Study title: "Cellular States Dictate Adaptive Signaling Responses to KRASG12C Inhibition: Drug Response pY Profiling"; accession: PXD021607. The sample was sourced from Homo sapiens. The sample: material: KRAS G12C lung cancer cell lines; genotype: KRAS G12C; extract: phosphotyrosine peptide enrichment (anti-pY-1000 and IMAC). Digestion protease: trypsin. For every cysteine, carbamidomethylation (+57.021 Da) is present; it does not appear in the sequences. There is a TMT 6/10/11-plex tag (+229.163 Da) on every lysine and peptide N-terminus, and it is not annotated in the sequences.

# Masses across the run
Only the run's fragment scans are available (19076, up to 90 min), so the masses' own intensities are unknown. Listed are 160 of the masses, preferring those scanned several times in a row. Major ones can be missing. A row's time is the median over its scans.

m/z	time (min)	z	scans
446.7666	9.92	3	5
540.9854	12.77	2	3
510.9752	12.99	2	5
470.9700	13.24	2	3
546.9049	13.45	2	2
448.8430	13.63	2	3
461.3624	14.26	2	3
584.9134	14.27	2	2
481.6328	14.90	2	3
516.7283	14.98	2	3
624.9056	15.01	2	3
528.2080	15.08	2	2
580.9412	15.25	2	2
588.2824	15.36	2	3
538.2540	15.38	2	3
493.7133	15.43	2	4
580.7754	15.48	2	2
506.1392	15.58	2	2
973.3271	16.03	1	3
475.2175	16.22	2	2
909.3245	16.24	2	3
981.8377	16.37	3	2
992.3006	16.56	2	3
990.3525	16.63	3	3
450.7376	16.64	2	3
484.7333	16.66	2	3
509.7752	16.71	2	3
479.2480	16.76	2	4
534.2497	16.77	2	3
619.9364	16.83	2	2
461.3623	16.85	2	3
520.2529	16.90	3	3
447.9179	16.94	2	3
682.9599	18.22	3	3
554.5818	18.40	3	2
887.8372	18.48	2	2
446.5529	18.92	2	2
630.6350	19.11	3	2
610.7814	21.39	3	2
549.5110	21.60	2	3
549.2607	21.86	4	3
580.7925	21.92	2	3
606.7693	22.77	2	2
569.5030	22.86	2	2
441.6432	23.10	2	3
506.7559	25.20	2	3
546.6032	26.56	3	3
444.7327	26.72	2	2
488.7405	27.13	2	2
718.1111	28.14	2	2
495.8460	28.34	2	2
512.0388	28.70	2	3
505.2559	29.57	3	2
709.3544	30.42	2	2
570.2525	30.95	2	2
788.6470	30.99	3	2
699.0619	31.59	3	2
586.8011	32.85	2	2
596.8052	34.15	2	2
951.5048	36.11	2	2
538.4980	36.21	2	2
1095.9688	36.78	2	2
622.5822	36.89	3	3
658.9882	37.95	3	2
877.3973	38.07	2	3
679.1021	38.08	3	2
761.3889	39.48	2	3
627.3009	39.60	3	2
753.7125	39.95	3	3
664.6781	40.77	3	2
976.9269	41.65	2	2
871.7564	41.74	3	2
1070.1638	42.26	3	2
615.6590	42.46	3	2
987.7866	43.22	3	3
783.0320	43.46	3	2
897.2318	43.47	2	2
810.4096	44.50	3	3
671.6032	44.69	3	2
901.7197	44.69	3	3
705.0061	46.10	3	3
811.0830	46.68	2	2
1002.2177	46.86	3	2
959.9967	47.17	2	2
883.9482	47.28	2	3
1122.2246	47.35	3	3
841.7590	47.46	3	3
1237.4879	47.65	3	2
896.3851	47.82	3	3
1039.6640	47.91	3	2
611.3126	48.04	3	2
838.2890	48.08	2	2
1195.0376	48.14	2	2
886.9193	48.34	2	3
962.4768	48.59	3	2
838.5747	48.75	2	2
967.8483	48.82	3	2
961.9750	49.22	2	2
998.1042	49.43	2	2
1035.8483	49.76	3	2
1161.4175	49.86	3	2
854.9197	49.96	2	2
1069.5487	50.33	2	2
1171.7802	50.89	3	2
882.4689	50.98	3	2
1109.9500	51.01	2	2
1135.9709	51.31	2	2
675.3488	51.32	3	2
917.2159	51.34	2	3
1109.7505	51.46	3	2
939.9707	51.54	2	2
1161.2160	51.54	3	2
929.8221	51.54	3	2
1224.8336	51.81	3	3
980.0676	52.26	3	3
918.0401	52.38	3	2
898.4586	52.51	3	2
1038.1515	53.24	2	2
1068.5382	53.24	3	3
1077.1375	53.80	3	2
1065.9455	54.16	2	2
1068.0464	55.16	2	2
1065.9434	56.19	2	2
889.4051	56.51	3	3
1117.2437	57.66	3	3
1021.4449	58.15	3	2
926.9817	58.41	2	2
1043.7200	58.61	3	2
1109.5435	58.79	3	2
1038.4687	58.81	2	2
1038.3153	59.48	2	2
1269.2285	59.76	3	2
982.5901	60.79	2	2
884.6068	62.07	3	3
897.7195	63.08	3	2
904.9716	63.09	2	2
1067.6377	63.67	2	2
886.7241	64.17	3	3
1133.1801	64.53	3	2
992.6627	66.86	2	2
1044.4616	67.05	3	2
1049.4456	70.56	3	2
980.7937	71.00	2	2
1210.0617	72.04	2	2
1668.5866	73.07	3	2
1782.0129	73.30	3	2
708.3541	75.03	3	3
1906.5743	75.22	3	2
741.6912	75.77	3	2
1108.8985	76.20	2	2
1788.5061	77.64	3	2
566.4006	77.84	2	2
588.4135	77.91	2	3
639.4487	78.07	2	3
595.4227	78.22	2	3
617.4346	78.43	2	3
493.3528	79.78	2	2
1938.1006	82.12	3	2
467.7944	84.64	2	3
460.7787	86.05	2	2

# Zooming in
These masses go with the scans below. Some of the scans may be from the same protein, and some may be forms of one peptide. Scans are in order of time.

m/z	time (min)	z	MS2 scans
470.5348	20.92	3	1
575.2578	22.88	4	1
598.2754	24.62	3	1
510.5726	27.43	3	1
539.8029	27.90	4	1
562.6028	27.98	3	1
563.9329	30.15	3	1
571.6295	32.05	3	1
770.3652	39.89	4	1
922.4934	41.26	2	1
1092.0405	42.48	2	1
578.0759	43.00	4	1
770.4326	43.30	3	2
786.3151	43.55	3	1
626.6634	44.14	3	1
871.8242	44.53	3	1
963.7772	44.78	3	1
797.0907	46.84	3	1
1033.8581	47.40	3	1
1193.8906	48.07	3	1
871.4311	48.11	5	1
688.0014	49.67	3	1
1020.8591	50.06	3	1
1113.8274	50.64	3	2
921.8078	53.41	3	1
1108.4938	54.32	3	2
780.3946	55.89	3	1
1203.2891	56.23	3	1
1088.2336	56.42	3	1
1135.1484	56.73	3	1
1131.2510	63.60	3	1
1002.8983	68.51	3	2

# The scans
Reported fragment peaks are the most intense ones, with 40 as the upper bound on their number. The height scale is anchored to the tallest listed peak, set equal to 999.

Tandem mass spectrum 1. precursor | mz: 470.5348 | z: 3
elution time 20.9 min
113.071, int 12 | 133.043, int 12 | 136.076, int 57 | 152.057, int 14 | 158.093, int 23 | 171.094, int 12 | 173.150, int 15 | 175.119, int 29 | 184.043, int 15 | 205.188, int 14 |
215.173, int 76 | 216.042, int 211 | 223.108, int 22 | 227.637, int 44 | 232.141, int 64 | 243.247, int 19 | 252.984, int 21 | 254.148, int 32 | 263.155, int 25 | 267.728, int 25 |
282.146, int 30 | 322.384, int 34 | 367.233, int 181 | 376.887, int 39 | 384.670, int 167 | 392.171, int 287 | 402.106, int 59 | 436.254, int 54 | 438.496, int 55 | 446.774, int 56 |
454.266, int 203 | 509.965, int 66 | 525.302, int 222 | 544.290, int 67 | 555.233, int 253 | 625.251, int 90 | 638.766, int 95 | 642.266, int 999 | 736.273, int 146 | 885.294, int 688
Shortlist:
1. HSAY[+79.9663]SYCGR: confident, 99%
Fragment annotation: {"642.27": "y_5+", "885.29": "y_6+", "392.17": "y_3+", "555.23": "y_4+", "525.30": "b_3+", "216.04": "immonium Y(ph)", "454.27": "b_2+", "367.23": "b_1+", "384.67": "b_4++", "625.25": "y_5-NH3+", "232.14": "y_2+", "402.11": "int SAY[+79.9663]", "136.08": "immonium Y", "436.25": "b_2-H2O+", "227.64": "b_2++", "254.15": "b_3-H2O++", "175.12": "y_1+", "263.16": "b_3++", "158.09": "y_1-NH3+", "133.04": "immonium C(cam)"}

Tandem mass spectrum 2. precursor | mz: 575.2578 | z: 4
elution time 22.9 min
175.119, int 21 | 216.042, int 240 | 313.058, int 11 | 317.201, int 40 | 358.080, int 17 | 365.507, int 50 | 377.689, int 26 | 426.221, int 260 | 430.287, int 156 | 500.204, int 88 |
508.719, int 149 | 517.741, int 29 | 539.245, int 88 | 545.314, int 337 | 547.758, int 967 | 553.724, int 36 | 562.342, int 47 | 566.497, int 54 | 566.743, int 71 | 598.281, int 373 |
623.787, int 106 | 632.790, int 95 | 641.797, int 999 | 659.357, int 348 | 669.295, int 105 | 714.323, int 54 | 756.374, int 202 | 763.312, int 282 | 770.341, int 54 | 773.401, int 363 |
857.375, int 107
Shortlist:
1. SLDNNYS[+79.9663]TPNERGDHNR: tentative, 50%
2. SLDNNY[+79.9663]STPNERGDHNR: doubtful, 30%
3. SLDNNYST[+79.9663]PNERGDHNR: doubtful, 15%
Fragment annotation for the leading candidate: {"547.76": "y_9++", "598.28": "y_10++", "773.40": "b_5+", "659.36": "b_4+", "545.31": "b_3+", "763.31": "y_12++", "426.22": "y_3+", "756.37": "b_5-NH3+", "430.29": "b_2+", "669.30": "int PNERGD", "632.79": "y_11-H3PO4++", "539.25": "y_9-NH3++", "714.32": "y_12-H3PO4++", "365.51": "y_9+++", "317.20": "b_1+", "377.69": "y_6++", "175.12": "y_1+"}

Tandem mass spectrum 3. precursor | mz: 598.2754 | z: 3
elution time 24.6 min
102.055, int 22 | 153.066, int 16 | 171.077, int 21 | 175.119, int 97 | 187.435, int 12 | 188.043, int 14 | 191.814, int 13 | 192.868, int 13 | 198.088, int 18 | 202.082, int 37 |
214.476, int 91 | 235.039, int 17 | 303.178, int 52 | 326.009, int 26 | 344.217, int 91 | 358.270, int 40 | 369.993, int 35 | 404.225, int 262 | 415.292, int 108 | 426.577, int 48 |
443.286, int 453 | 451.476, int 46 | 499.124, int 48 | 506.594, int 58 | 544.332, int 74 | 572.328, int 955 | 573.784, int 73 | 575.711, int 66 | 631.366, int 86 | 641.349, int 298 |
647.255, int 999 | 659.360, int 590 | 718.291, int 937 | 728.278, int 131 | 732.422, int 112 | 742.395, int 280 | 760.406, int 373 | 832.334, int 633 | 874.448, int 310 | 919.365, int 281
Shortlist:
1. NVESTNSNAY[+79.9663]TQR: confident, 99%
Fragment annotation: {"647.26": "y_4+", "572.33": "b_3+", "718.29": "y_5+", "832.33": "y_6+", "659.36": "b_4+", "443.29": "b_2+", "760.41": "b_5+", "874.45": "b_6+", "641.35": "b_4-H2O+", "919.37": "y_7+", "742.40": "b_5-H2O+", "404.23": "y_3+", "175.12": "y_1+", "344.22": "b_1+", "631.37": "a_4+", "544.33": "a_3+", "303.18": "y_2+", "202.08": "int NS", "102.06": "immonium E"}

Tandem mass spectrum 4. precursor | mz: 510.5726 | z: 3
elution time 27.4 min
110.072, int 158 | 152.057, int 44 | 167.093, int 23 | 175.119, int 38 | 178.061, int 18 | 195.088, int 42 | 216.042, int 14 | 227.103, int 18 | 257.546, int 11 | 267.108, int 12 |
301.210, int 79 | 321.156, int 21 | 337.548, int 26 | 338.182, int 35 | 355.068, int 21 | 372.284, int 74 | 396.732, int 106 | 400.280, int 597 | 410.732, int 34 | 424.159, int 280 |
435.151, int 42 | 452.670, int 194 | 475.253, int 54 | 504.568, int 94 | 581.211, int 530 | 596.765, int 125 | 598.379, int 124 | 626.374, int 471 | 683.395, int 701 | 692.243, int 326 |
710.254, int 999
Shortlist:
1. AVPEGHEY[+79.9663]YR: confident, 98%
Fragment annotation: {"710.25": "y_4+", "683.40": "b_5+", "400.28": "b_2+", "581.21": "y_3+", "626.37": "b_4+", "692.24": "y_4-H2O+", "424.16": "y_5++", "452.67": "y_6++", "110.07": "immonium H", "596.77": "b_8++", "598.38": "a_4+", "504.57": "prec-H2O+++", "301.21": "b_1+", "372.28": "a_2+", "475.25": "b_7++", "195.09": "int GH", "175.12": "y_1+", "338.18": "y_2+", "410.73": "b_6++", "167.09": "int GH-CO", "321.16": "y_2-NH3+", "227.10": "int PE", "216.04": "immonium Y(ph)", "267.11": "int HE"}

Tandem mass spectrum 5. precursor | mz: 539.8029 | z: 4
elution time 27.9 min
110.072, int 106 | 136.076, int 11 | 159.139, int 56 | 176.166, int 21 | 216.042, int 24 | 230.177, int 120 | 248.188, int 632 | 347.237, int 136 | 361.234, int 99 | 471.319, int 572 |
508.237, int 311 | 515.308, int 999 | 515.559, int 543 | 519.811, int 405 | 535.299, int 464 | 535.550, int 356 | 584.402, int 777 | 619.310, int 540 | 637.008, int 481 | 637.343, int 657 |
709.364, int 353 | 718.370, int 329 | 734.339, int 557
Shortlist:
1. LQLHESQKDY[+79.9663]K: fairly confident, 90%
Fragment annotation: {"515.31": "prec-H3PO4++++", "584.40": "b_3+", "471.32": "b_2+", "734.34": "y_3+", "515.56": "prec-H3PO4++++ isotope", "619.31": "y_2+", "535.30": "prec-H2O++++", "535.55": "prec-NH3++++", "709.36": "y_7-H2O++", "718.37": "y_7++", "110.07": "immonium H", "361.23": "b_4++", "216.04": "immonium Y(ph)", "136.08": "immonium Y"}

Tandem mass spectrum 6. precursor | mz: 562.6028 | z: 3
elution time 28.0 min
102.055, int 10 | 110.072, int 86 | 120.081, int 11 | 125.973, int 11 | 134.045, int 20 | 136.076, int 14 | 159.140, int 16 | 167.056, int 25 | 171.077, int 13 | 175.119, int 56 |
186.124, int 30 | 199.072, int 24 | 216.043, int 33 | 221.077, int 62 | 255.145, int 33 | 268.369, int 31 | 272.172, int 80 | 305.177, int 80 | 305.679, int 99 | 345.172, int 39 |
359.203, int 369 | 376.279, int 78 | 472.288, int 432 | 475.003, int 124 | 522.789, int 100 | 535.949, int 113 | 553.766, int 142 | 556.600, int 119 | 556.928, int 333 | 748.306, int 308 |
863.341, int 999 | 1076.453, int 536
Shortlist:
1. Y[+79.9663]SSSEVNHLSPR at M+1: leaning, 80%
2. another sequence or form: doubtful, 20%
Fragment annotation: {"863.34": "b_5+", "1076.45": "b_7+", "472.29": "y_4+", "359.20": "y_3+", "305.68": "y_5++ isotope", "110.07": "immonium H", "272.17": "y_2+", "305.18": "y_5++", "175.12": "y_1+", "216.04": "immonium Y(ph)", "255.15": "y_2-NH3+", "136.08": "immonium Y", "102.06": "immonium E"}

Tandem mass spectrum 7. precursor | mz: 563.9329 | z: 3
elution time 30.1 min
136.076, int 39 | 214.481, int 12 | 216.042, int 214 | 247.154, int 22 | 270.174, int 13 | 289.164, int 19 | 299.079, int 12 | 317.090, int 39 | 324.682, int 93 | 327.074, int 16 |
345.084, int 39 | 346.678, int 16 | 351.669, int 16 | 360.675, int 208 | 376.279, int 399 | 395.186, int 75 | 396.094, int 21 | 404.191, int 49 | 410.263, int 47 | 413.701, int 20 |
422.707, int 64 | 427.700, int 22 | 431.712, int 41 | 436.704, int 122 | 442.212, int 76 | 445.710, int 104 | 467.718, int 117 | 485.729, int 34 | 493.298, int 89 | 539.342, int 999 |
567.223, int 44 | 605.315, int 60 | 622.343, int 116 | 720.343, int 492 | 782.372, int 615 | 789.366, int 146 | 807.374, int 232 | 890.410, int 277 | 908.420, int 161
Shortlist:
1. DNNFYSVEIGDST: doubtful, 35%
2. another sequence or form: leaning, 65%
Fragment annotation: {"720.34": "b_4+", "807.37": "y_8+", "789.37": "y_8-H2O+", "442.21": "b_2-NH3+", "136.08": "immonium Y"}

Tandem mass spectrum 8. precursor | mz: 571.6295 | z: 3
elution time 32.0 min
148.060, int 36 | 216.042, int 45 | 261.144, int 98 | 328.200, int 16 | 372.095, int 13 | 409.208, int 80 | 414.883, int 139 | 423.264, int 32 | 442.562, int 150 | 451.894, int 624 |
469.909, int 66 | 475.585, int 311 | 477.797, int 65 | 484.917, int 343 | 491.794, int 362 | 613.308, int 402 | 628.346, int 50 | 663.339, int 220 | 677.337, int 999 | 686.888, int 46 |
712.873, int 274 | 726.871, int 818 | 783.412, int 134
Shortlist:
1. EKEHY[+79.9663]QVLE: confident, 99%
Fragment annotation: {"677.34": "b_6++", "726.87": "b_7++", "613.31": "b_5++", "491.79": "b_4++", "783.41": "b_8++", "261.14": "y_2+", "216.04": "immonium Y(ph)", "148.06": "y_1+", "423.26": "b_3++", "372.10": "int Y[+79.9663]Q"}

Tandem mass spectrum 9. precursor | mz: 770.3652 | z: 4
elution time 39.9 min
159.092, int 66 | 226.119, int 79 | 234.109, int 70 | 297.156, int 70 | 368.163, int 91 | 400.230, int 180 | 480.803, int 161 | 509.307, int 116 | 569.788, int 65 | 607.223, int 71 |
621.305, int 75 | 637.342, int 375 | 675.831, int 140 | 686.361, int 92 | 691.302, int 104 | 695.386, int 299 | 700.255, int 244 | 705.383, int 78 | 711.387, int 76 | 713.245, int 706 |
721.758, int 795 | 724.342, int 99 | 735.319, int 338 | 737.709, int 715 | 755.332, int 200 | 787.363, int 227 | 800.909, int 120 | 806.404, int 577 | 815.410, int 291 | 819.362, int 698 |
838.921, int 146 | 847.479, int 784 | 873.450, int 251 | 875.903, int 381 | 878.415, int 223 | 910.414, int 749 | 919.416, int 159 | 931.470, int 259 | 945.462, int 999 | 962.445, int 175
Shortlist:
1. M[+15.9949]KDCEY[+79.9663]QQISPGAAPLPAS[+79.9663]PGAR: fairly confident, 90%
Fragment annotation: {"945.46": "y_9+", "847.48": "y_9-H3PO4+", "910.41": "b_10-H2O++", "819.36": "b_8++", "875.90": "b_9++", "637.34": "y_7-H3PO4+", "735.32": "y_7+", "755.33": "b_7++", "400.23": "y_4+", "919.42": "b_10++", "691.30": "b_6++", "368.16": "y_7++", "226.12": "int PGA", "621.31": "y_13++", "297.16": "int PGAA", "569.79": "b_5++"}

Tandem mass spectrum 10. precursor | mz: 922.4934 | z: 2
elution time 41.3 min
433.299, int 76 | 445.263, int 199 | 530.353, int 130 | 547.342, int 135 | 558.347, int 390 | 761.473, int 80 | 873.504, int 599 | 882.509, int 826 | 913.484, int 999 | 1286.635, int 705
Shortlist:
1. AGSLPNY[+79.9663]ATINGK: fairly confident, 90%
Fragment annotation: {"913.48": "prec-H2O++", "1286.64": "y_9+", "873.50": "prec-H3PO4++", "558.35": "b_4+", "445.26": "b_3+", "547.34": "y_3+", "530.35": "a_4+", "761.47": "y_5+", "433.30": "y_2+"}

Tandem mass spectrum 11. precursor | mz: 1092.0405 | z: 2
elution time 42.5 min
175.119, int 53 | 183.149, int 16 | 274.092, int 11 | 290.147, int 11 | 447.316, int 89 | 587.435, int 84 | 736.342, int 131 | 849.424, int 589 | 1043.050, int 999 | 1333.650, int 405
Shortlist:
1. KTEGTY[+79.9663]DLPYWDR at M+1: leaning, 80%
2. KT[+79.9663]EGTYDLPYWDR at M+1: doubtful, 5%
3. another sequence or form: doubtful, 15%
Fragment annotation for the leading candidate: {"849.42": "y_6+", "1333.65": "b_7+", "736.34": "y_5+", "587.44": "b_1+", "175.12": "y_1+", "290.15": "y_2+"}

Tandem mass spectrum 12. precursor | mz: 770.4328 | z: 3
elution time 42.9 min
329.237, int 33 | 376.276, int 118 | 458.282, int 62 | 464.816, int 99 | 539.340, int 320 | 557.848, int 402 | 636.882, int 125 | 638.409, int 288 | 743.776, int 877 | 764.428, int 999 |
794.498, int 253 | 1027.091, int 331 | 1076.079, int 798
Shortlist:
1. VEKIGEGTY[+79.9663]GVVYK: confident, 99%
Fragment annotation: {"764.43": "prec-H2O+++", "557.85": "b_6++", "539.34": "y_2+", "638.41": "y_3+", "794.50": "y_5+", "636.88": "b_8++", "376.28": "y_1+", "464.82": "b_4++", "458.28": "b_2+", "329.24": "b_1+"}

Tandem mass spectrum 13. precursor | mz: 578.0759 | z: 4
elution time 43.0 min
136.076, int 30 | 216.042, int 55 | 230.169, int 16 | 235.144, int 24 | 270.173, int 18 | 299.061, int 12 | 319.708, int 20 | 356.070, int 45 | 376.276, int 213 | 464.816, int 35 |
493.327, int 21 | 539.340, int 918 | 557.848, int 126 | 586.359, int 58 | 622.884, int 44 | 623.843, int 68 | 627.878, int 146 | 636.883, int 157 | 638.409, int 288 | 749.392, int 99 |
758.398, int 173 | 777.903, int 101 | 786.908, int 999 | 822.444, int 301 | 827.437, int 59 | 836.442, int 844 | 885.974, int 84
Same neutral mass as scan 12, in a different charge state and at about the same time. The peaks in common include that scan's b_4++, b_6++, b_8++, y_1+, y_2+ and y_3+.
Shortlist:
1. VEKIGEGTY[+79.9663]GVVYK: confident, 98%
Fragment annotation: {"786.91": "b_10++", "539.34": "y_2+", "836.44": "b_11++", "638.41": "y_3+", "376.28": "y_1+", "758.40": "b_9++", "636.88": "b_8++", "627.88": "b_8-H2O++", "557.85": "b_6++", "777.90": "b_10-H2O++", "749.39": "b_9-H2O++", "885.97": "b_12++", "827.44": "b_11-H2O++", "586.36": "b_7++", "216.04": "immonium Y(ph)", "464.82": "b_4++", "136.08": "immonium Y", "493.33": "b_5++", "319.71": "y_3++", "270.17": "y_2++", "230.17": "whole tag"}

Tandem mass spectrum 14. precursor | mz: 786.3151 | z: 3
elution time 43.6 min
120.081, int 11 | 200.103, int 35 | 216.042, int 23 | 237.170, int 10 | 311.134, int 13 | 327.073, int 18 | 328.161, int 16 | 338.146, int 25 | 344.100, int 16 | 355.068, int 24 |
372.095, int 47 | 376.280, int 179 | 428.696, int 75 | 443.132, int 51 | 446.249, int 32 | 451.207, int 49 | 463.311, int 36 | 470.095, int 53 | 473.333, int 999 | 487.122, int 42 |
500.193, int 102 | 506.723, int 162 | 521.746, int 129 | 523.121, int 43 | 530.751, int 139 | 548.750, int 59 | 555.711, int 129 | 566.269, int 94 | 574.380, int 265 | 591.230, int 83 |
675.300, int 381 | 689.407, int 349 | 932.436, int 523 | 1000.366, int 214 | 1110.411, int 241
Shortlist:
1. TDS[+79.9663]CSS[+79.9663]AQAQY[+79.9663]DTPK: tentative, 45%
2. TDSCS[+79.9663]S[+79.9663]AQAQY[+79.9663]DTPK: doubtful, 30%
3. TDS[+79.9663]CS[+79.9663]SAQAQY[+79.9663]DTPK: doubtful, 15%
Fragment annotation for the leading candidate: {"473.33": "y_2+", "932.44": "y_5+", "675.30": "b_4-H3PO4+", "689.41": "y_4+", "574.38": "y_3+", "1000.37": "b_7-H3PO4+", "376.28": "y_1+", "530.75": "y_6++", "521.75": "y_6-H2O++", "566.27": "y_7++", "372.10": "int QY[+79.9663]", "200.10": "int AQ", "446.25": "b_2+", "216.04": "immonium Y(ph)", "328.16": "int QAQ", "237.17": "y_2++"}

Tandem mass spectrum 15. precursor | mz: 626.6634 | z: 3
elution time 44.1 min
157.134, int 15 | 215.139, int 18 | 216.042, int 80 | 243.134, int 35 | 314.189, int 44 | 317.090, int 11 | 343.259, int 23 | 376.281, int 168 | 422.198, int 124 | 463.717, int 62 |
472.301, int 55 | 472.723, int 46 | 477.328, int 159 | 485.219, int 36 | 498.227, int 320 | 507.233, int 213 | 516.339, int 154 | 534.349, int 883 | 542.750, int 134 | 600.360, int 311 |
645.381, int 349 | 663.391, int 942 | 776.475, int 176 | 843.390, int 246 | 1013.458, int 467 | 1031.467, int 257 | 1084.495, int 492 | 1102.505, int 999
Shortlist:
1. LEQY[+79.9663]TSAIEGTK: confident, 99%
Fragment annotation: {"1102.51": "b_7+", "663.39": "y_4+", "534.35": "y_3+", "1084.50": "b_7-H2O+", "1013.46": "b_6-H2O+", "645.38": "y_4-H2O+", "600.36": "b_3+", "1031.47": "b_6+", "843.39": "b_4+", "776.48": "y_5+", "376.28": "y_1+", "477.33": "y_2+", "516.34": "y_3-H2O+", "216.04": "immonium Y(ph)", "472.30": "b_2+", "243.13": "int IE", "343.26": "b_1+", "215.14": "int IE-CO"}

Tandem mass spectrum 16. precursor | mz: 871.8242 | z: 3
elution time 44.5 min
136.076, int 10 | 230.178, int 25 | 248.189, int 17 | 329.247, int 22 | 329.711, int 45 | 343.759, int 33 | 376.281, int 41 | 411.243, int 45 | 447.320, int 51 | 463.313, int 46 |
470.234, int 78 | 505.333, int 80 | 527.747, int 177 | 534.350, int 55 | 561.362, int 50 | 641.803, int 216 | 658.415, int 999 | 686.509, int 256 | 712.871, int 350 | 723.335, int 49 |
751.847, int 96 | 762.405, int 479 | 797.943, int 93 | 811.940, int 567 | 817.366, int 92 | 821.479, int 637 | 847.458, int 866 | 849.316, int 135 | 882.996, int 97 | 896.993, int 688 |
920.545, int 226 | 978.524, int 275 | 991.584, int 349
Shortlist:
1. VKPPEGY[+79.9663]DVVAVYPNAK: fairly confident, 90%
Fragment annotation: {"658.42": "y_4+", "847.46": "b_11++", "896.99": "b_12++", "821.48": "y_5+", "811.94": "b_10++", "762.41": "b_9++", "712.87": "b_8++", "991.58": "y_7+", "978.52": "b_13++", "686.51": "b_2+", "920.55": "y_6+", "505.33": "b_5++", "447.32": "y_2+", "561.36": "y_3+", "411.24": "y_5++", "329.71": "y_4++", "376.28": "y_1+", "343.76": "b_2++", "136.08": "immonium Y"}

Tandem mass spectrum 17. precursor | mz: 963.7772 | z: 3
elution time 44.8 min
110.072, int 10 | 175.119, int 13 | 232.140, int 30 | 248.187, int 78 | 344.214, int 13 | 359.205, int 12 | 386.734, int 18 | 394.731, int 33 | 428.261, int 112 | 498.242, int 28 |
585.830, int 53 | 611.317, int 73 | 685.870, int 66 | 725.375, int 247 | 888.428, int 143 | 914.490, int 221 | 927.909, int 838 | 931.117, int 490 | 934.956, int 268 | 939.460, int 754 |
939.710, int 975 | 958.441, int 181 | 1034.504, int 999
Shortlist:
1. NIAMYRNEGFY[+79.9663]ADPYLYHEGR at M+1: leaning, 80%
2. NIAMY[+79.9663]RNEGFYADPYLYHEGR at M+1: doubtful, 10%
Fragment annotation for the leading candidate: {"1034.50": "y_8+", "927.91": "b_13++", "611.32": "b_8++", "232.14": "y_2+", "498.24": "y_4+", "344.21": "b_1+", "175.12": "y_1+", "110.07": "immonium H"}

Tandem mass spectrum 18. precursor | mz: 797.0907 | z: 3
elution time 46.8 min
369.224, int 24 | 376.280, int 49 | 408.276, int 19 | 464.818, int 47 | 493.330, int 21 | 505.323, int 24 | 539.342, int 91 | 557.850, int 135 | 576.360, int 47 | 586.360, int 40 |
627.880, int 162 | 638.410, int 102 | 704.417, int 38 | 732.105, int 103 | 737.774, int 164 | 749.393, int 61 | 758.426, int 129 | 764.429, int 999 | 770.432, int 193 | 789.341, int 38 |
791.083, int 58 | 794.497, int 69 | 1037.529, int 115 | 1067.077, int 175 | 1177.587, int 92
Against scan 12, this peptide measures about 79.97 Da heavier. The peaks in common include scan 12's b_4++, b_6++, y_1+, y_2+, y_3+ and y_5+.
Shortlist:
1. VEKIGEGT[+79.9663]Y[+79.9663]GVVYK: confident, 99%
Fragment annotation: {"764.43": "prec-H3PO4+++", "627.88": "b_8-H3PO4++", "557.85": "b_6++", "1037.53": "y_6+", "638.41": "y_3+", "1177.59": "y_8-H3PO4+", "539.34": "y_2+", "794.50": "y_5+", "749.39": "b_9-H3PO4++", "791.08": "prec-H2O+++", "376.28": "y_1+", "464.82": "b_4++", "586.36": "b_7++", "493.33": "b_5++", "408.28": "b_3++"}

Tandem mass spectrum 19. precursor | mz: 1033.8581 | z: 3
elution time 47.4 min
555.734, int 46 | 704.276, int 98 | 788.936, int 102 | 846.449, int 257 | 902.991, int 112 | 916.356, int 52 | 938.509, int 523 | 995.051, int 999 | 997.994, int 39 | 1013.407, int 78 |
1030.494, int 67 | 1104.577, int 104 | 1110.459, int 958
Shortlist:
1. SSSTGNLLDKDDLAIPPPDY[+79.9663]GAASR at M+1: fairly confident, 90%
Fragment annotation: {"995.05": "b_15++", "1110.46": "y_10+", "938.51": "b_14++", "846.45": "b_12++", "902.99": "b_13++", "1104.58": "b_9+", "788.94": "b_11++", "704.28": "y_6+", "1013.41": "y_9+", "916.36": "y_8+", "555.73": "y_10++", "997.99": "y_16++"}

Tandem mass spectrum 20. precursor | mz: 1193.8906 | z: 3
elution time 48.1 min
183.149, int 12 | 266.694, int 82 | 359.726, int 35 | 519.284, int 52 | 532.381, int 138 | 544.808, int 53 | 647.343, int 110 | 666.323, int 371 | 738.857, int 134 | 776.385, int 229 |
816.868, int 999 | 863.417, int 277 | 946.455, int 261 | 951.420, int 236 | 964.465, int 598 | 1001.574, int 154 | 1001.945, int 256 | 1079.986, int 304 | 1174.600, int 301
Shortlist:
1. MSAQESTPIMNGVTGPDGEDY[+79.9663]SPWADRK at M+2: leaning, 75%
2. MSAQESTPIMNGVTGPDGEDYS[+79.9663]PWADRK at M+2: doubtful, 20%
Fragment annotation for the leading candidate: {"816.87": "y_11++", "964.47": "b_7+", "666.32": "y_8++", "1079.99": "y_17++", "1174.60": "b_9+", "863.42": "b_6+", "946.46": "b_7-H2O+", "1001.95": "y_15++", "951.42": "y_14++", "776.39": "b_5+", "1001.57": "y_6+", "532.38": "y_2+", "647.34": "b_4+", "266.69": "y_2++", "544.81": "y_7++", "519.28": "b_3+", "359.73": "y_4++"}

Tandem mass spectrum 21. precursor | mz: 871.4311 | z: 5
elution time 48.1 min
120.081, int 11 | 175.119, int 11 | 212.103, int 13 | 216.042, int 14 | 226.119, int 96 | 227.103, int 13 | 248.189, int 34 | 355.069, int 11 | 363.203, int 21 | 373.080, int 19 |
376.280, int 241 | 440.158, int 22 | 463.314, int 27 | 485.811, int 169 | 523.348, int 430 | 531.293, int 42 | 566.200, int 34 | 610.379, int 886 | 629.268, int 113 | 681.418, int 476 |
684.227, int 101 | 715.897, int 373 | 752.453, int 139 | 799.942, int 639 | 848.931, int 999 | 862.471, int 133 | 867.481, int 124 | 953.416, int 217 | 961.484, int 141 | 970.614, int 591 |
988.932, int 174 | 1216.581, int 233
Shortlist:
1. AKTQT[+79.9663]PPVS[+79.9663]PAPQPTEERLPSSPVY[+79.9663]EDAASFK: tentative, 45%
2. AKT[+79.9663]QTPPVS[+79.9663]PAPQPTEERLPSSPVY[+79.9663]EDAASFK: doubtful, 20%
3. AKTQT[+79.9663]PPVS[+79.9663]PAPQPTEERLPSS[+79.9663]PVYEDAASFK: doubtful, 10%
4. another sequence or form: doubtful, 25%
Fragment annotation for the leading candidate: {"848.93": "b_11++", "610.38": "y_3+", "799.94": "b_11-H3PO4++", "970.61": "b_5-H3PO4+", "681.42": "y_4+", "523.35": "y_2+", "715.90": "b_9-H3PO4++", "376.28": "y_1+", "1216.58": "y_19++", "485.81": "b_5-H3PO4++", "961.48": "b_13++", "752.45": "y_5+", "867.48": "y_6+", "629.27": "int PPVS[+79.9663]PA", "684.23": "int PVY[+79.9663]ED", "226.12": "int PQ", "440.16": "int PVY[+79.9663]", "373.08": "int Y[+79.9663]E", "216.04": "immonium Y(ph)", "355.07": "int Y[+79.9663]E-H2O", "120.08": "immonium F"}

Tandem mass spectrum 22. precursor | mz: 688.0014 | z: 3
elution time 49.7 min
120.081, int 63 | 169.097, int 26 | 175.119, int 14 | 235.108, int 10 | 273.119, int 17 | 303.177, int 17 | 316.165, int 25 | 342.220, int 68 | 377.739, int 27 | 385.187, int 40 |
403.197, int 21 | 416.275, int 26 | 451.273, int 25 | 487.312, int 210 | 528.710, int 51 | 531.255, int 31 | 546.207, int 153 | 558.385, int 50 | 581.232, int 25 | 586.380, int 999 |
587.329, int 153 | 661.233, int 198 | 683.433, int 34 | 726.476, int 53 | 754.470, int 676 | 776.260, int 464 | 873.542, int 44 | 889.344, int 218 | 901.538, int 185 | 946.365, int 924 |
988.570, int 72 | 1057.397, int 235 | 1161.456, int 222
Shortlist:
1. SVAVPAFSQGLDDY[+79.9663]GAR: confident, 99%
Fragment annotation: {"586.38": "b_4+", "946.37": "y_8+", "754.47": "b_6+", "776.26": "y_6+", "1057.40": "y_9-NH3+", "1161.46": "y_10+", "889.34": "y_7+", "487.31": "b_3+", "661.23": "y_5+", "901.54": "b_7+", "546.21": "y_4+", "988.57": "b_8+", "120.08": "immonium F", "726.48": "a_6+", "528.71": "y_9-H2O++", "873.54": "a_7+", "683.43": "b_5+", "531.26": "int PAFSQ", "169.10": "int PA", "316.17": "int PAF", "581.23": "y_10++", "403.20": "int PAFS", "303.18": "y_3+", "273.12": "int SQG", "175.12": "y_1+", "235.11": "int FS"}

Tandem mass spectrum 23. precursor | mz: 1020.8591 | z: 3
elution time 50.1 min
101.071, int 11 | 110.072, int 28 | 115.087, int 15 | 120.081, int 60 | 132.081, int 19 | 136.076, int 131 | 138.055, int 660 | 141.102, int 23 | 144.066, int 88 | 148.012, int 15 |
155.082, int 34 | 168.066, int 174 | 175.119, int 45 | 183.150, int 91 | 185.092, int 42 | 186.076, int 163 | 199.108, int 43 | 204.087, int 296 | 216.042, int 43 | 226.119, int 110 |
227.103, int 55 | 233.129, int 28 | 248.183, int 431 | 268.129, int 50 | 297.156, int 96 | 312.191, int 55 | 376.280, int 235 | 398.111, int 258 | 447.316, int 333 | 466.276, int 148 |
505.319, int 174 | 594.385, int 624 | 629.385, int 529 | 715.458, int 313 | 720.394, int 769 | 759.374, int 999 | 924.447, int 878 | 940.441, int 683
Shortlist: no peptide assigned

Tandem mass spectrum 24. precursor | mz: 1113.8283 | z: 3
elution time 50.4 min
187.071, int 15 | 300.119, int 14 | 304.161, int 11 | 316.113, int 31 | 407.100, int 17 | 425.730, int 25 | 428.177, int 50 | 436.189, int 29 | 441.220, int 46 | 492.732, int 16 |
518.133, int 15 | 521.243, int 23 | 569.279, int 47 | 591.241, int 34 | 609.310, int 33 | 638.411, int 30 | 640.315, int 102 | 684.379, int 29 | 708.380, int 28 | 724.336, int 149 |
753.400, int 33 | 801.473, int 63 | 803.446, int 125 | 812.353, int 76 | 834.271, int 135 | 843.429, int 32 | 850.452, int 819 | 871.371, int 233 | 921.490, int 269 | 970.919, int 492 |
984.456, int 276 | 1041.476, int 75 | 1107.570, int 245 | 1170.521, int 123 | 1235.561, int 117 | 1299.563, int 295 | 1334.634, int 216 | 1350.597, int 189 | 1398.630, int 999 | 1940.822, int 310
Shortlist:
1. SYEDM[+15.9949]IGEEVPSDQYY[+79.9663]WAPLAQHER at M+1: fairly confident, 85%
2. SYEDM[+15.9949]IGEEVPSDQY[+79.9663]YWAPLAQHER at M+1: doubtful, 10%
Fragment annotation for the leading candidate: {"1398.63": "b_10+", "850.45": "y_7+", "970.92": "y_15++", "1940.82": "y_15+", "1299.56": "b_9+", "984.46": "b_6+", "921.49": "y_8+", "1107.57": "y_9+", "871.37": "b_5+", "1334.63": "b_10-CH4SO+", "1350.60": "y_10+", "724.34": "b_4+", "834.27": "int PSDQYY[+79.9663]", "1170.52": "b_8+", "1235.56": "b_9-CH4SO+", "640.32": "y_5+", "812.35": "y_12-H2O++", "1041.48": "b_7+", "428.18": "int PSDQ", "569.28": "y_4+", "441.22": "y_3+", "591.24": "int PSDQY", "753.40": "y_6+", "609.31": "b_3+", "316.11": "int GEE", "425.73": "y_7++", "407.10": "int YY[+79.9663]", "187.07": "int GE", "300.12": "int PSD", "304.16": "y_2+"}

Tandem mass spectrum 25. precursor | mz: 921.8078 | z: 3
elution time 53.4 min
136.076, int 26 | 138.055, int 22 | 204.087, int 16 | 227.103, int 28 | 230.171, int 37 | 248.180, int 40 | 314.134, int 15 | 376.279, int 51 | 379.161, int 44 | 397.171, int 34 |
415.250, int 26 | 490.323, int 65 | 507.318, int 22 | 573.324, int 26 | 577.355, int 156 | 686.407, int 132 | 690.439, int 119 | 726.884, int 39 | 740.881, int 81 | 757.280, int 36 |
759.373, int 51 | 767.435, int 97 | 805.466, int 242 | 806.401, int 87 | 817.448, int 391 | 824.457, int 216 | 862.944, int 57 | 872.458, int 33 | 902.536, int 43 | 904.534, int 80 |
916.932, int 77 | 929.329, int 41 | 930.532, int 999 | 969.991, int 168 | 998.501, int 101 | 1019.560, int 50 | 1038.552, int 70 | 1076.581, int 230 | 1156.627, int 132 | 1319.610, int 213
Shortlist:
1. QTNLMLPESTVY[+79.9663]GDVDLSNK at M+1: fairly confident, 85%
2. another sequence or form: doubtful, 15%
Fragment annotation: {"930.53": "b_6+", "817.45": "b_5+", "805.47": "y_5+", "1076.58": "y_8+", "1319.61": "y_9+", "577.36": "y_3+", "686.41": "b_4+", "1156.63": "b_8+", "690.44": "y_4+", "904.53": "y_6+", "916.93": "y_14++", "490.32": "y_2+", "376.28": "y_1+", "1019.56": "y_7+", "902.54": "a_6+", "230.17": "whole tag", "757.28": "int PESTVY[+79.9663]", "227.10": "int PE", "136.08": "immonium Y", "573.32": "b_3+", "314.13": "int PES"}

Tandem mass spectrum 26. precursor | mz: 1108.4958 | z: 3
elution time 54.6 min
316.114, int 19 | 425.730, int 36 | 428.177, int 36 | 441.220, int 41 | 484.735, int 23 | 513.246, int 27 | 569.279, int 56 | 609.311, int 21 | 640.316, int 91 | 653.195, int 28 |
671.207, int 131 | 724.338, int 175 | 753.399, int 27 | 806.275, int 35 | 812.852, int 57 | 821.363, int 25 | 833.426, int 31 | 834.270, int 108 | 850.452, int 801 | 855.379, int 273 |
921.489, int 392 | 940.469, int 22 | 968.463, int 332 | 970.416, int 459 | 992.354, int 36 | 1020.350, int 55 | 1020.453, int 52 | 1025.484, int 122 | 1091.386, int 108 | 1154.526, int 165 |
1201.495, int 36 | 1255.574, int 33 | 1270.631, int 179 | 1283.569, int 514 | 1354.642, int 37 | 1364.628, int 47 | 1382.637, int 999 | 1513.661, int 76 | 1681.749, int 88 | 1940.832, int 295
Shortlist:
1. SYEDMIGEEVPSDQY[+79.9663]YWAPLAQHER at M+1: confident, 98%
Fragment annotation: {"1382.64": "b_10+", "850.45": "y_7+", "1283.57": "b_9+", "921.49": "y_8+", "968.46": "b_6+", "1940.83": "y_15+", "855.38": "b_5+", "1270.63": "y_10+", "724.34": "b_4+", "1154.53": "b_8+", "671.21": "int PSDQY[+79.9663]", "1025.48": "b_7+", "834.27": "int PSDQY[+79.9663]Y", "640.32": "y_5+", "1681.75": "b_13+", "1513.66": "y_11+", "812.85": "y_12-NH3++", "569.28": "y_4+", "1020.45": "y_16++", "1364.63": "b_10-H2O+", "441.22": "y_3+", "1354.64": "a_10+", "425.73": "y_7++", "428.18": "int PSDQ", "1255.57": "a_9+", "833.43": "y_7-NH3+", "753.40": "y_6+", "821.36": "y_12++", "940.47": "a_6+", "609.31": "b_3+", "316.11": "int GEE"}

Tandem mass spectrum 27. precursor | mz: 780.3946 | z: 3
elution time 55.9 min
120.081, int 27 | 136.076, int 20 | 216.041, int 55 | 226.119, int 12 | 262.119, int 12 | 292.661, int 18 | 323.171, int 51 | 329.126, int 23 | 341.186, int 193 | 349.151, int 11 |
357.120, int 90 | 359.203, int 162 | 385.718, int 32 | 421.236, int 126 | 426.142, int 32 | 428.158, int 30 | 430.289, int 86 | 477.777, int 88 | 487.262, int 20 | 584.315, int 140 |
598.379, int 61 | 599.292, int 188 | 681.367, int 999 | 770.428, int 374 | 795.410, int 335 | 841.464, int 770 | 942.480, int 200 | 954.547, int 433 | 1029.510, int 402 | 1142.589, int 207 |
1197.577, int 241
Shortlist:
1. SLPAGDALY[+79.9663]LSFNPPQPSR: confident, 99%
Fragment annotation: {"681.37": "y_6+", "841.46": "b_7+", "954.55": "b_8+", "1029.51": "y_9+", "770.43": "b_6+", "795.41": "y_7+", "1197.58": "b_9+", "1142.59": "y_10+", "942.48": "y_8+", "341.19": "y_6++", "359.20": "y_3+", "584.32": "y_5+", "357.12": "int LY[+79.9663]", "430.29": "b_2+", "598.38": "b_4+", "216.04": "immonium Y(ph)", "323.17": "int PPQ", "428.16": "int ALY[+79.9663]", "120.08": "immonium F", "329.13": "int LY[+79.9663]-CO", "487.26": "y_4+", "136.08": "immonium Y", "292.66": "y_5++", "262.12": "int FN", "226.12": "int PQ", "349.15": "int SFN"}

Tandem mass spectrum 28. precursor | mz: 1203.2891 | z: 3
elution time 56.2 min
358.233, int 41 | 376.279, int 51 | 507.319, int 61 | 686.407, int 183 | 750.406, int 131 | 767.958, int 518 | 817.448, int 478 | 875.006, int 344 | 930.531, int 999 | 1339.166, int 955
Shortlist:
1. QTNLMLPESTVY[+79.9663]GDVDLSNKINEMK at M+1: leaning, 65%
2. QTNLMLPES[+79.9663]TVYGDVDLSNKINEMK at M+1: doubtful, 10%
3. QTNLMLPEST[+79.9663]VYGDVDLSNKINEMK at M+1: doubtful, 10%
Fragment annotation for the leading candidate: {"930.53": "b_6+", "1339.17": "y_19++", "767.96": "y_9++", "817.45": "b_5+", "875.01": "y_11++", "686.41": "b_4+", "750.41": "y_4+", "507.32": "y_2+", "376.28": "y_1+", "358.23": "b_1+"}

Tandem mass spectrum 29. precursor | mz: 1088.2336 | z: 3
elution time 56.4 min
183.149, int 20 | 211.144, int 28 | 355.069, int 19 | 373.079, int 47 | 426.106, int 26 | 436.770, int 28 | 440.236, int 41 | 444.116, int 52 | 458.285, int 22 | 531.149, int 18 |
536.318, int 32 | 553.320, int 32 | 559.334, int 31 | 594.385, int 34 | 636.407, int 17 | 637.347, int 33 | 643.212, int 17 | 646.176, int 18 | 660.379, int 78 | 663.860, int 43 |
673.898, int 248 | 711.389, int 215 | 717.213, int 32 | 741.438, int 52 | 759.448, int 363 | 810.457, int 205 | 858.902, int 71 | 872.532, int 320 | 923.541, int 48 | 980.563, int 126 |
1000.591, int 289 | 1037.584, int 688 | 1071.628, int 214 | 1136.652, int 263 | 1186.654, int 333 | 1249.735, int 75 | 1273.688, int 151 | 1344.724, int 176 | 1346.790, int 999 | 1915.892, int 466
Shortlist:
1. EVTTVLQADSAEY[+79.9663]AQPLVGGIVGTLHQR at M+1: confident, 98%
Fragment annotation: {"1346.79": "y_13+", "1037.58": "y_10+", "1915.89": "b_15+", "759.45": "b_5+", "1186.65": "b_9+", "872.53": "b_6+", "1000.59": "b_7+", "1136.65": "y_11+", "673.90": "y_13++", "711.39": "y_6+", "1071.63": "b_8+", "810.46": "y_7+", "1344.72": "b_11+", "1273.69": "b_10+", "980.56": "y_9+", "660.38": "b_4+", "1249.74": "y_12+", "444.12": "int AEY[+79.9663]", "741.44": "b_5-H2O+", "923.54": "y_8+", "373.08": "int EY[+79.9663]", "440.24": "y_3+", "637.35": "y_5-NH3+", "553.32": "y_4+", "559.33": "b_3+", "211.14": "int PL", "426.11": "int AEY[+79.9663]-H2O", "458.29": "b_2+", "183.15": "int PL-CO", "355.07": "int EY[+79.9663]-H2O", "531.15": "int SAEY[+79.9663]"}

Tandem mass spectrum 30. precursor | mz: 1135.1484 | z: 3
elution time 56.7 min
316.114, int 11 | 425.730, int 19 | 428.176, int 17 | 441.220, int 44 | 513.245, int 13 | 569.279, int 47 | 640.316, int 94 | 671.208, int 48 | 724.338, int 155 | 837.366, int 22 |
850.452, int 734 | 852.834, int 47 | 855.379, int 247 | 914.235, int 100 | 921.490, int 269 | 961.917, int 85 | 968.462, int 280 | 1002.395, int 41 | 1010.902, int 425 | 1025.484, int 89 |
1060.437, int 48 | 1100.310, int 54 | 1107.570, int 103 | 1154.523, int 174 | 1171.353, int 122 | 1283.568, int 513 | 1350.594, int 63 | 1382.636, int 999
Shortlist:
1. SYEDMIGEEVPSDQY[+79.9663]Y[+79.9663]WAPLAQHER at M+1: leaning, 70%
2. SYEDMIGEEVPS[+79.9663]DQYY[+79.9663]WAPLAQHER at M+1: doubtful, 25%
3. SYEDMIGEEVPS[+79.9663]DQY[+79.9663]YWAPLAQHER at M+1: doubtful, 5%
Fragment annotation for the leading candidate: {"1382.64": "b_10+", "850.45": "y_7+", "1283.57": "b_9+", "1010.90": "y_15++", "968.46": "b_6+", "921.49": "y_8+", "855.38": "b_5+", "1154.52": "b_8+", "724.34": "b_4+", "1107.57": "y_9+", "914.24": "int PSDQY[+79.9663]Y[+79.9663]", "640.32": "y_5+", "1025.48": "b_7+", "1350.59": "y_10+", "671.21": "int PSDQY[+79.9663]", "1060.44": "y_16++", "569.28": "y_4+", "852.83": "y_12-NH3++", "441.22": "y_3+", "1002.40": "y_15-NH3++", "837.37": "b_5-H2O+", "425.73": "y_7++", "428.18": "int PSDQ", "316.11": "int GEE"}

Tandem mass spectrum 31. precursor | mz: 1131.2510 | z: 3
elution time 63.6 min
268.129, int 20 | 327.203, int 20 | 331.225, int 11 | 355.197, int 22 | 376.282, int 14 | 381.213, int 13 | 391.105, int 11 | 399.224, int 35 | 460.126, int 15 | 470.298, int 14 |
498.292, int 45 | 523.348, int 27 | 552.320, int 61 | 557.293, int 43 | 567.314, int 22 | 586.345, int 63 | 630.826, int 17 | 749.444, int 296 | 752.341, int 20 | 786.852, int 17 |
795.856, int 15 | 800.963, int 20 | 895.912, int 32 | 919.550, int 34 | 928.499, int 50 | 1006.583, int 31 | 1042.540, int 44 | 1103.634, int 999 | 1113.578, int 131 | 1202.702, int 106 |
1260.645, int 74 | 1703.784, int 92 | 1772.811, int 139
Shortlist:
1. TPASPSSANAFY[+79.9663]SLSPSTLVPSGLPEFK at M+1: confident, 98%
Fragment annotation: {"1103.63": "y_8+", "749.44": "y_4+", "1772.81": "b_15-H2O+", "1113.58": "b_10+", "1202.70": "y_9+", "1703.78": "b_14+", "1260.65": "b_11+", "586.35": "b_4+", "552.32": "y_8++", "928.50": "b_8+", "498.29": "int PSTLV", "1042.54": "b_9+", "399.22": "int PSTL", "919.55": "y_6+", "1006.58": "y_7+", "523.35": "y_2+", "355.20": "int PSGL", "800.96": "y_13++", "376.28": "y_1+", "391.11": "int FY[+79.9663]"}

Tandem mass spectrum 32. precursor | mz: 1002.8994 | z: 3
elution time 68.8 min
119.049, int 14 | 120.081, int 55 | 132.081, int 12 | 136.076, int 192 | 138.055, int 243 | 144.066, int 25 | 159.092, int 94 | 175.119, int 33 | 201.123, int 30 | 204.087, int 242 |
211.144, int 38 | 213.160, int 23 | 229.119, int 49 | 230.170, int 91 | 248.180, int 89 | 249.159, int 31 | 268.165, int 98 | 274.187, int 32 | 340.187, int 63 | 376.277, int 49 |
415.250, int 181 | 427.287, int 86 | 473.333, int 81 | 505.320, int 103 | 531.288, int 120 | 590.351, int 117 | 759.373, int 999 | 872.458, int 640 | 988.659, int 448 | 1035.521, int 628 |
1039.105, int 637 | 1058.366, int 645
Shortlist: no reliable match

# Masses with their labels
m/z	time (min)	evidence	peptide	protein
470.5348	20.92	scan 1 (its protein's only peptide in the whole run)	HSAY[+79.9663]SYCGR	KANK2 (rests on one peptide)
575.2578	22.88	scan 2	SLDNNYS[+79.9663]TPNERGDHNR (site uncertain)	CTNND1
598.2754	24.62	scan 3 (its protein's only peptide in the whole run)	NVESTNSNAY[+79.9663]TQR	LUZP1 (rests on one peptide)
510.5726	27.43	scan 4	AVPEGHEY[+79.9663]YR	TYK2
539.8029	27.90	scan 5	LQLHESQKDY[+79.9663]K	CTTN
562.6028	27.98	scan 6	Y[+79.9663]SSSEVNHLSPR at M+1 (uncertain)	DCBLD2, if the peptide is right
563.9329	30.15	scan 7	DNNFYSVEIGDST (only a guess)	MAPK8, if the peptide is right
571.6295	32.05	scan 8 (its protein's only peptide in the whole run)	EKEHY[+79.9663]QVLE	KTN1 (rests on one peptide)
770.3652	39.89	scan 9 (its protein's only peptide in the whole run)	M[+15.9949]KDCEY[+79.9663]QQISPGAAPLPAS[+79.9663]PGAR	ZDHHC18 (rests on one peptide)
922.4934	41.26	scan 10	AGSLPNY[+79.9663]ATINGK	TNS1
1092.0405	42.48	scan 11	KTEGTY[+79.9663]DLPYWDR at M+1 (site uncertain)	DCBLD2
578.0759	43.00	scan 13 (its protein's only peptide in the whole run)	VEKIGEGTY[+79.9663]GVVYK	CDK2 (or a close relative) (rests on one peptide)
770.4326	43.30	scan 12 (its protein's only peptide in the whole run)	VEKIGEGTY[+79.9663]GVVYK	CDK2 (or a close relative) (rests on one peptide)
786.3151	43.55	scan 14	TDS[+79.9663]CSS[+79.9663]AQAQY[+79.9663]DTPK (site uncertain)	DCBLD2
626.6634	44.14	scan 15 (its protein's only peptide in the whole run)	LEQY[+79.9663]TSAIEGTK	CALD1 (rests on one peptide)
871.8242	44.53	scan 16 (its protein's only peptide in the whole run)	VKPPEGY[+79.9663]DVVAVYPNAK	PDLIM4 (rests on one peptide)
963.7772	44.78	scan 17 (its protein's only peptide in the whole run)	NIAMYRNEGFY[+79.9663]ADPYLYHEGR at M+1 (site uncertain)	KIAA1217 (rests on one peptide)
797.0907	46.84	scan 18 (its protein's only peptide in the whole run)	VEKIGEGT[+79.9663]Y[+79.9663]GVVYK	CDK2 (or a close relative) (rests on one peptide)
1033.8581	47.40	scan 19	SSSTGNLLDKDDLAIPPPDY[+79.9663]GAASR at M+1	BAIAP2
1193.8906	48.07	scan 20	MSAQESTPIMNGVTGPDGEDY[+79.9663]SPWADRK at M+2 (site uncertain)	BAIAP2
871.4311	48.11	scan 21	AKTQT[+79.9663]PPVS[+79.9663]PAPQPTEERLPSSPVY[+79.9663]EDAASFK (only a guess)	CTTN, if the peptide is right
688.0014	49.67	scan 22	SVAVPAFSQGLDDY[+79.9663]GAR	BAIAP2
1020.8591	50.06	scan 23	unassigned	-
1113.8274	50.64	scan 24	SYEDM[+15.9949]IGEEVPSDQYY[+79.9663]WAPLAQHER at M+1 (site uncertain)	CTNND1
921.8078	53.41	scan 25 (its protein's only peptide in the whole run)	QTNLMLPESTVY[+79.9663]GDVDLSNK at M+1	ROBO1 (rests on one peptide)
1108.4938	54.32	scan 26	SYEDMIGEEVPSDQY[+79.9663]YWAPLAQHER at M+1	CTNND1
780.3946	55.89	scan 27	SLPAGDALY[+79.9663]LSFNPPQPSR	ARHGEF2
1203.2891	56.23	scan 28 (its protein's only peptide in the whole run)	QTNLMLPESTVY[+79.9663]GDVDLSNKINEMK at M+1 (site uncertain)	ROBO1 (rests on one peptide)
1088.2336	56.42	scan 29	EVTTVLQADSAEY[+79.9663]AQPLVGGIVGTLHQR at M+1	DCBLD2
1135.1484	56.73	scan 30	SYEDMIGEEVPSDQY[+79.9663]Y[+79.9663]WAPLAQHER at M+1 (site uncertain)	CTNND1
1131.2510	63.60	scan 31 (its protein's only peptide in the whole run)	TPASPSSANAFY[+79.9663]SLSPSTLVPSGLPEFK at M+1	FARP2 (rests on one peptide)
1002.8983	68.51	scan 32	unassigned	-

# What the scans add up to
- Scans 2, 24, 26 and 30: 2 peptides of Catenin delta-1 (CTNND1, O60716). These scans cover residues 320-344 and 899-915 of its 968 residues.
- Scans 11, 14 and 29: 3 peptides of Discoidin, CUB and LCCL domain-containing protein 2 (DCBLD2, Q96PD2). These scans cover residues 560-572, 609-636 and 722-736 of its 775 residues. Scan 6 may belong here too.
- Scans 19, 20 and 22: 3 peptides of BAR/IMD domain-containing adapter protein 2 (BAIAP2, Q9UQB8). These scans cover residues 290-317, 452-476 and 492-508 of its 552 residues.
- Scans 25 and 28: 2 peptides of Roundabout homolog 1 (ROBO1, Q9Y6N7). These scans cover residues 1027-1051 of its 1651 residues.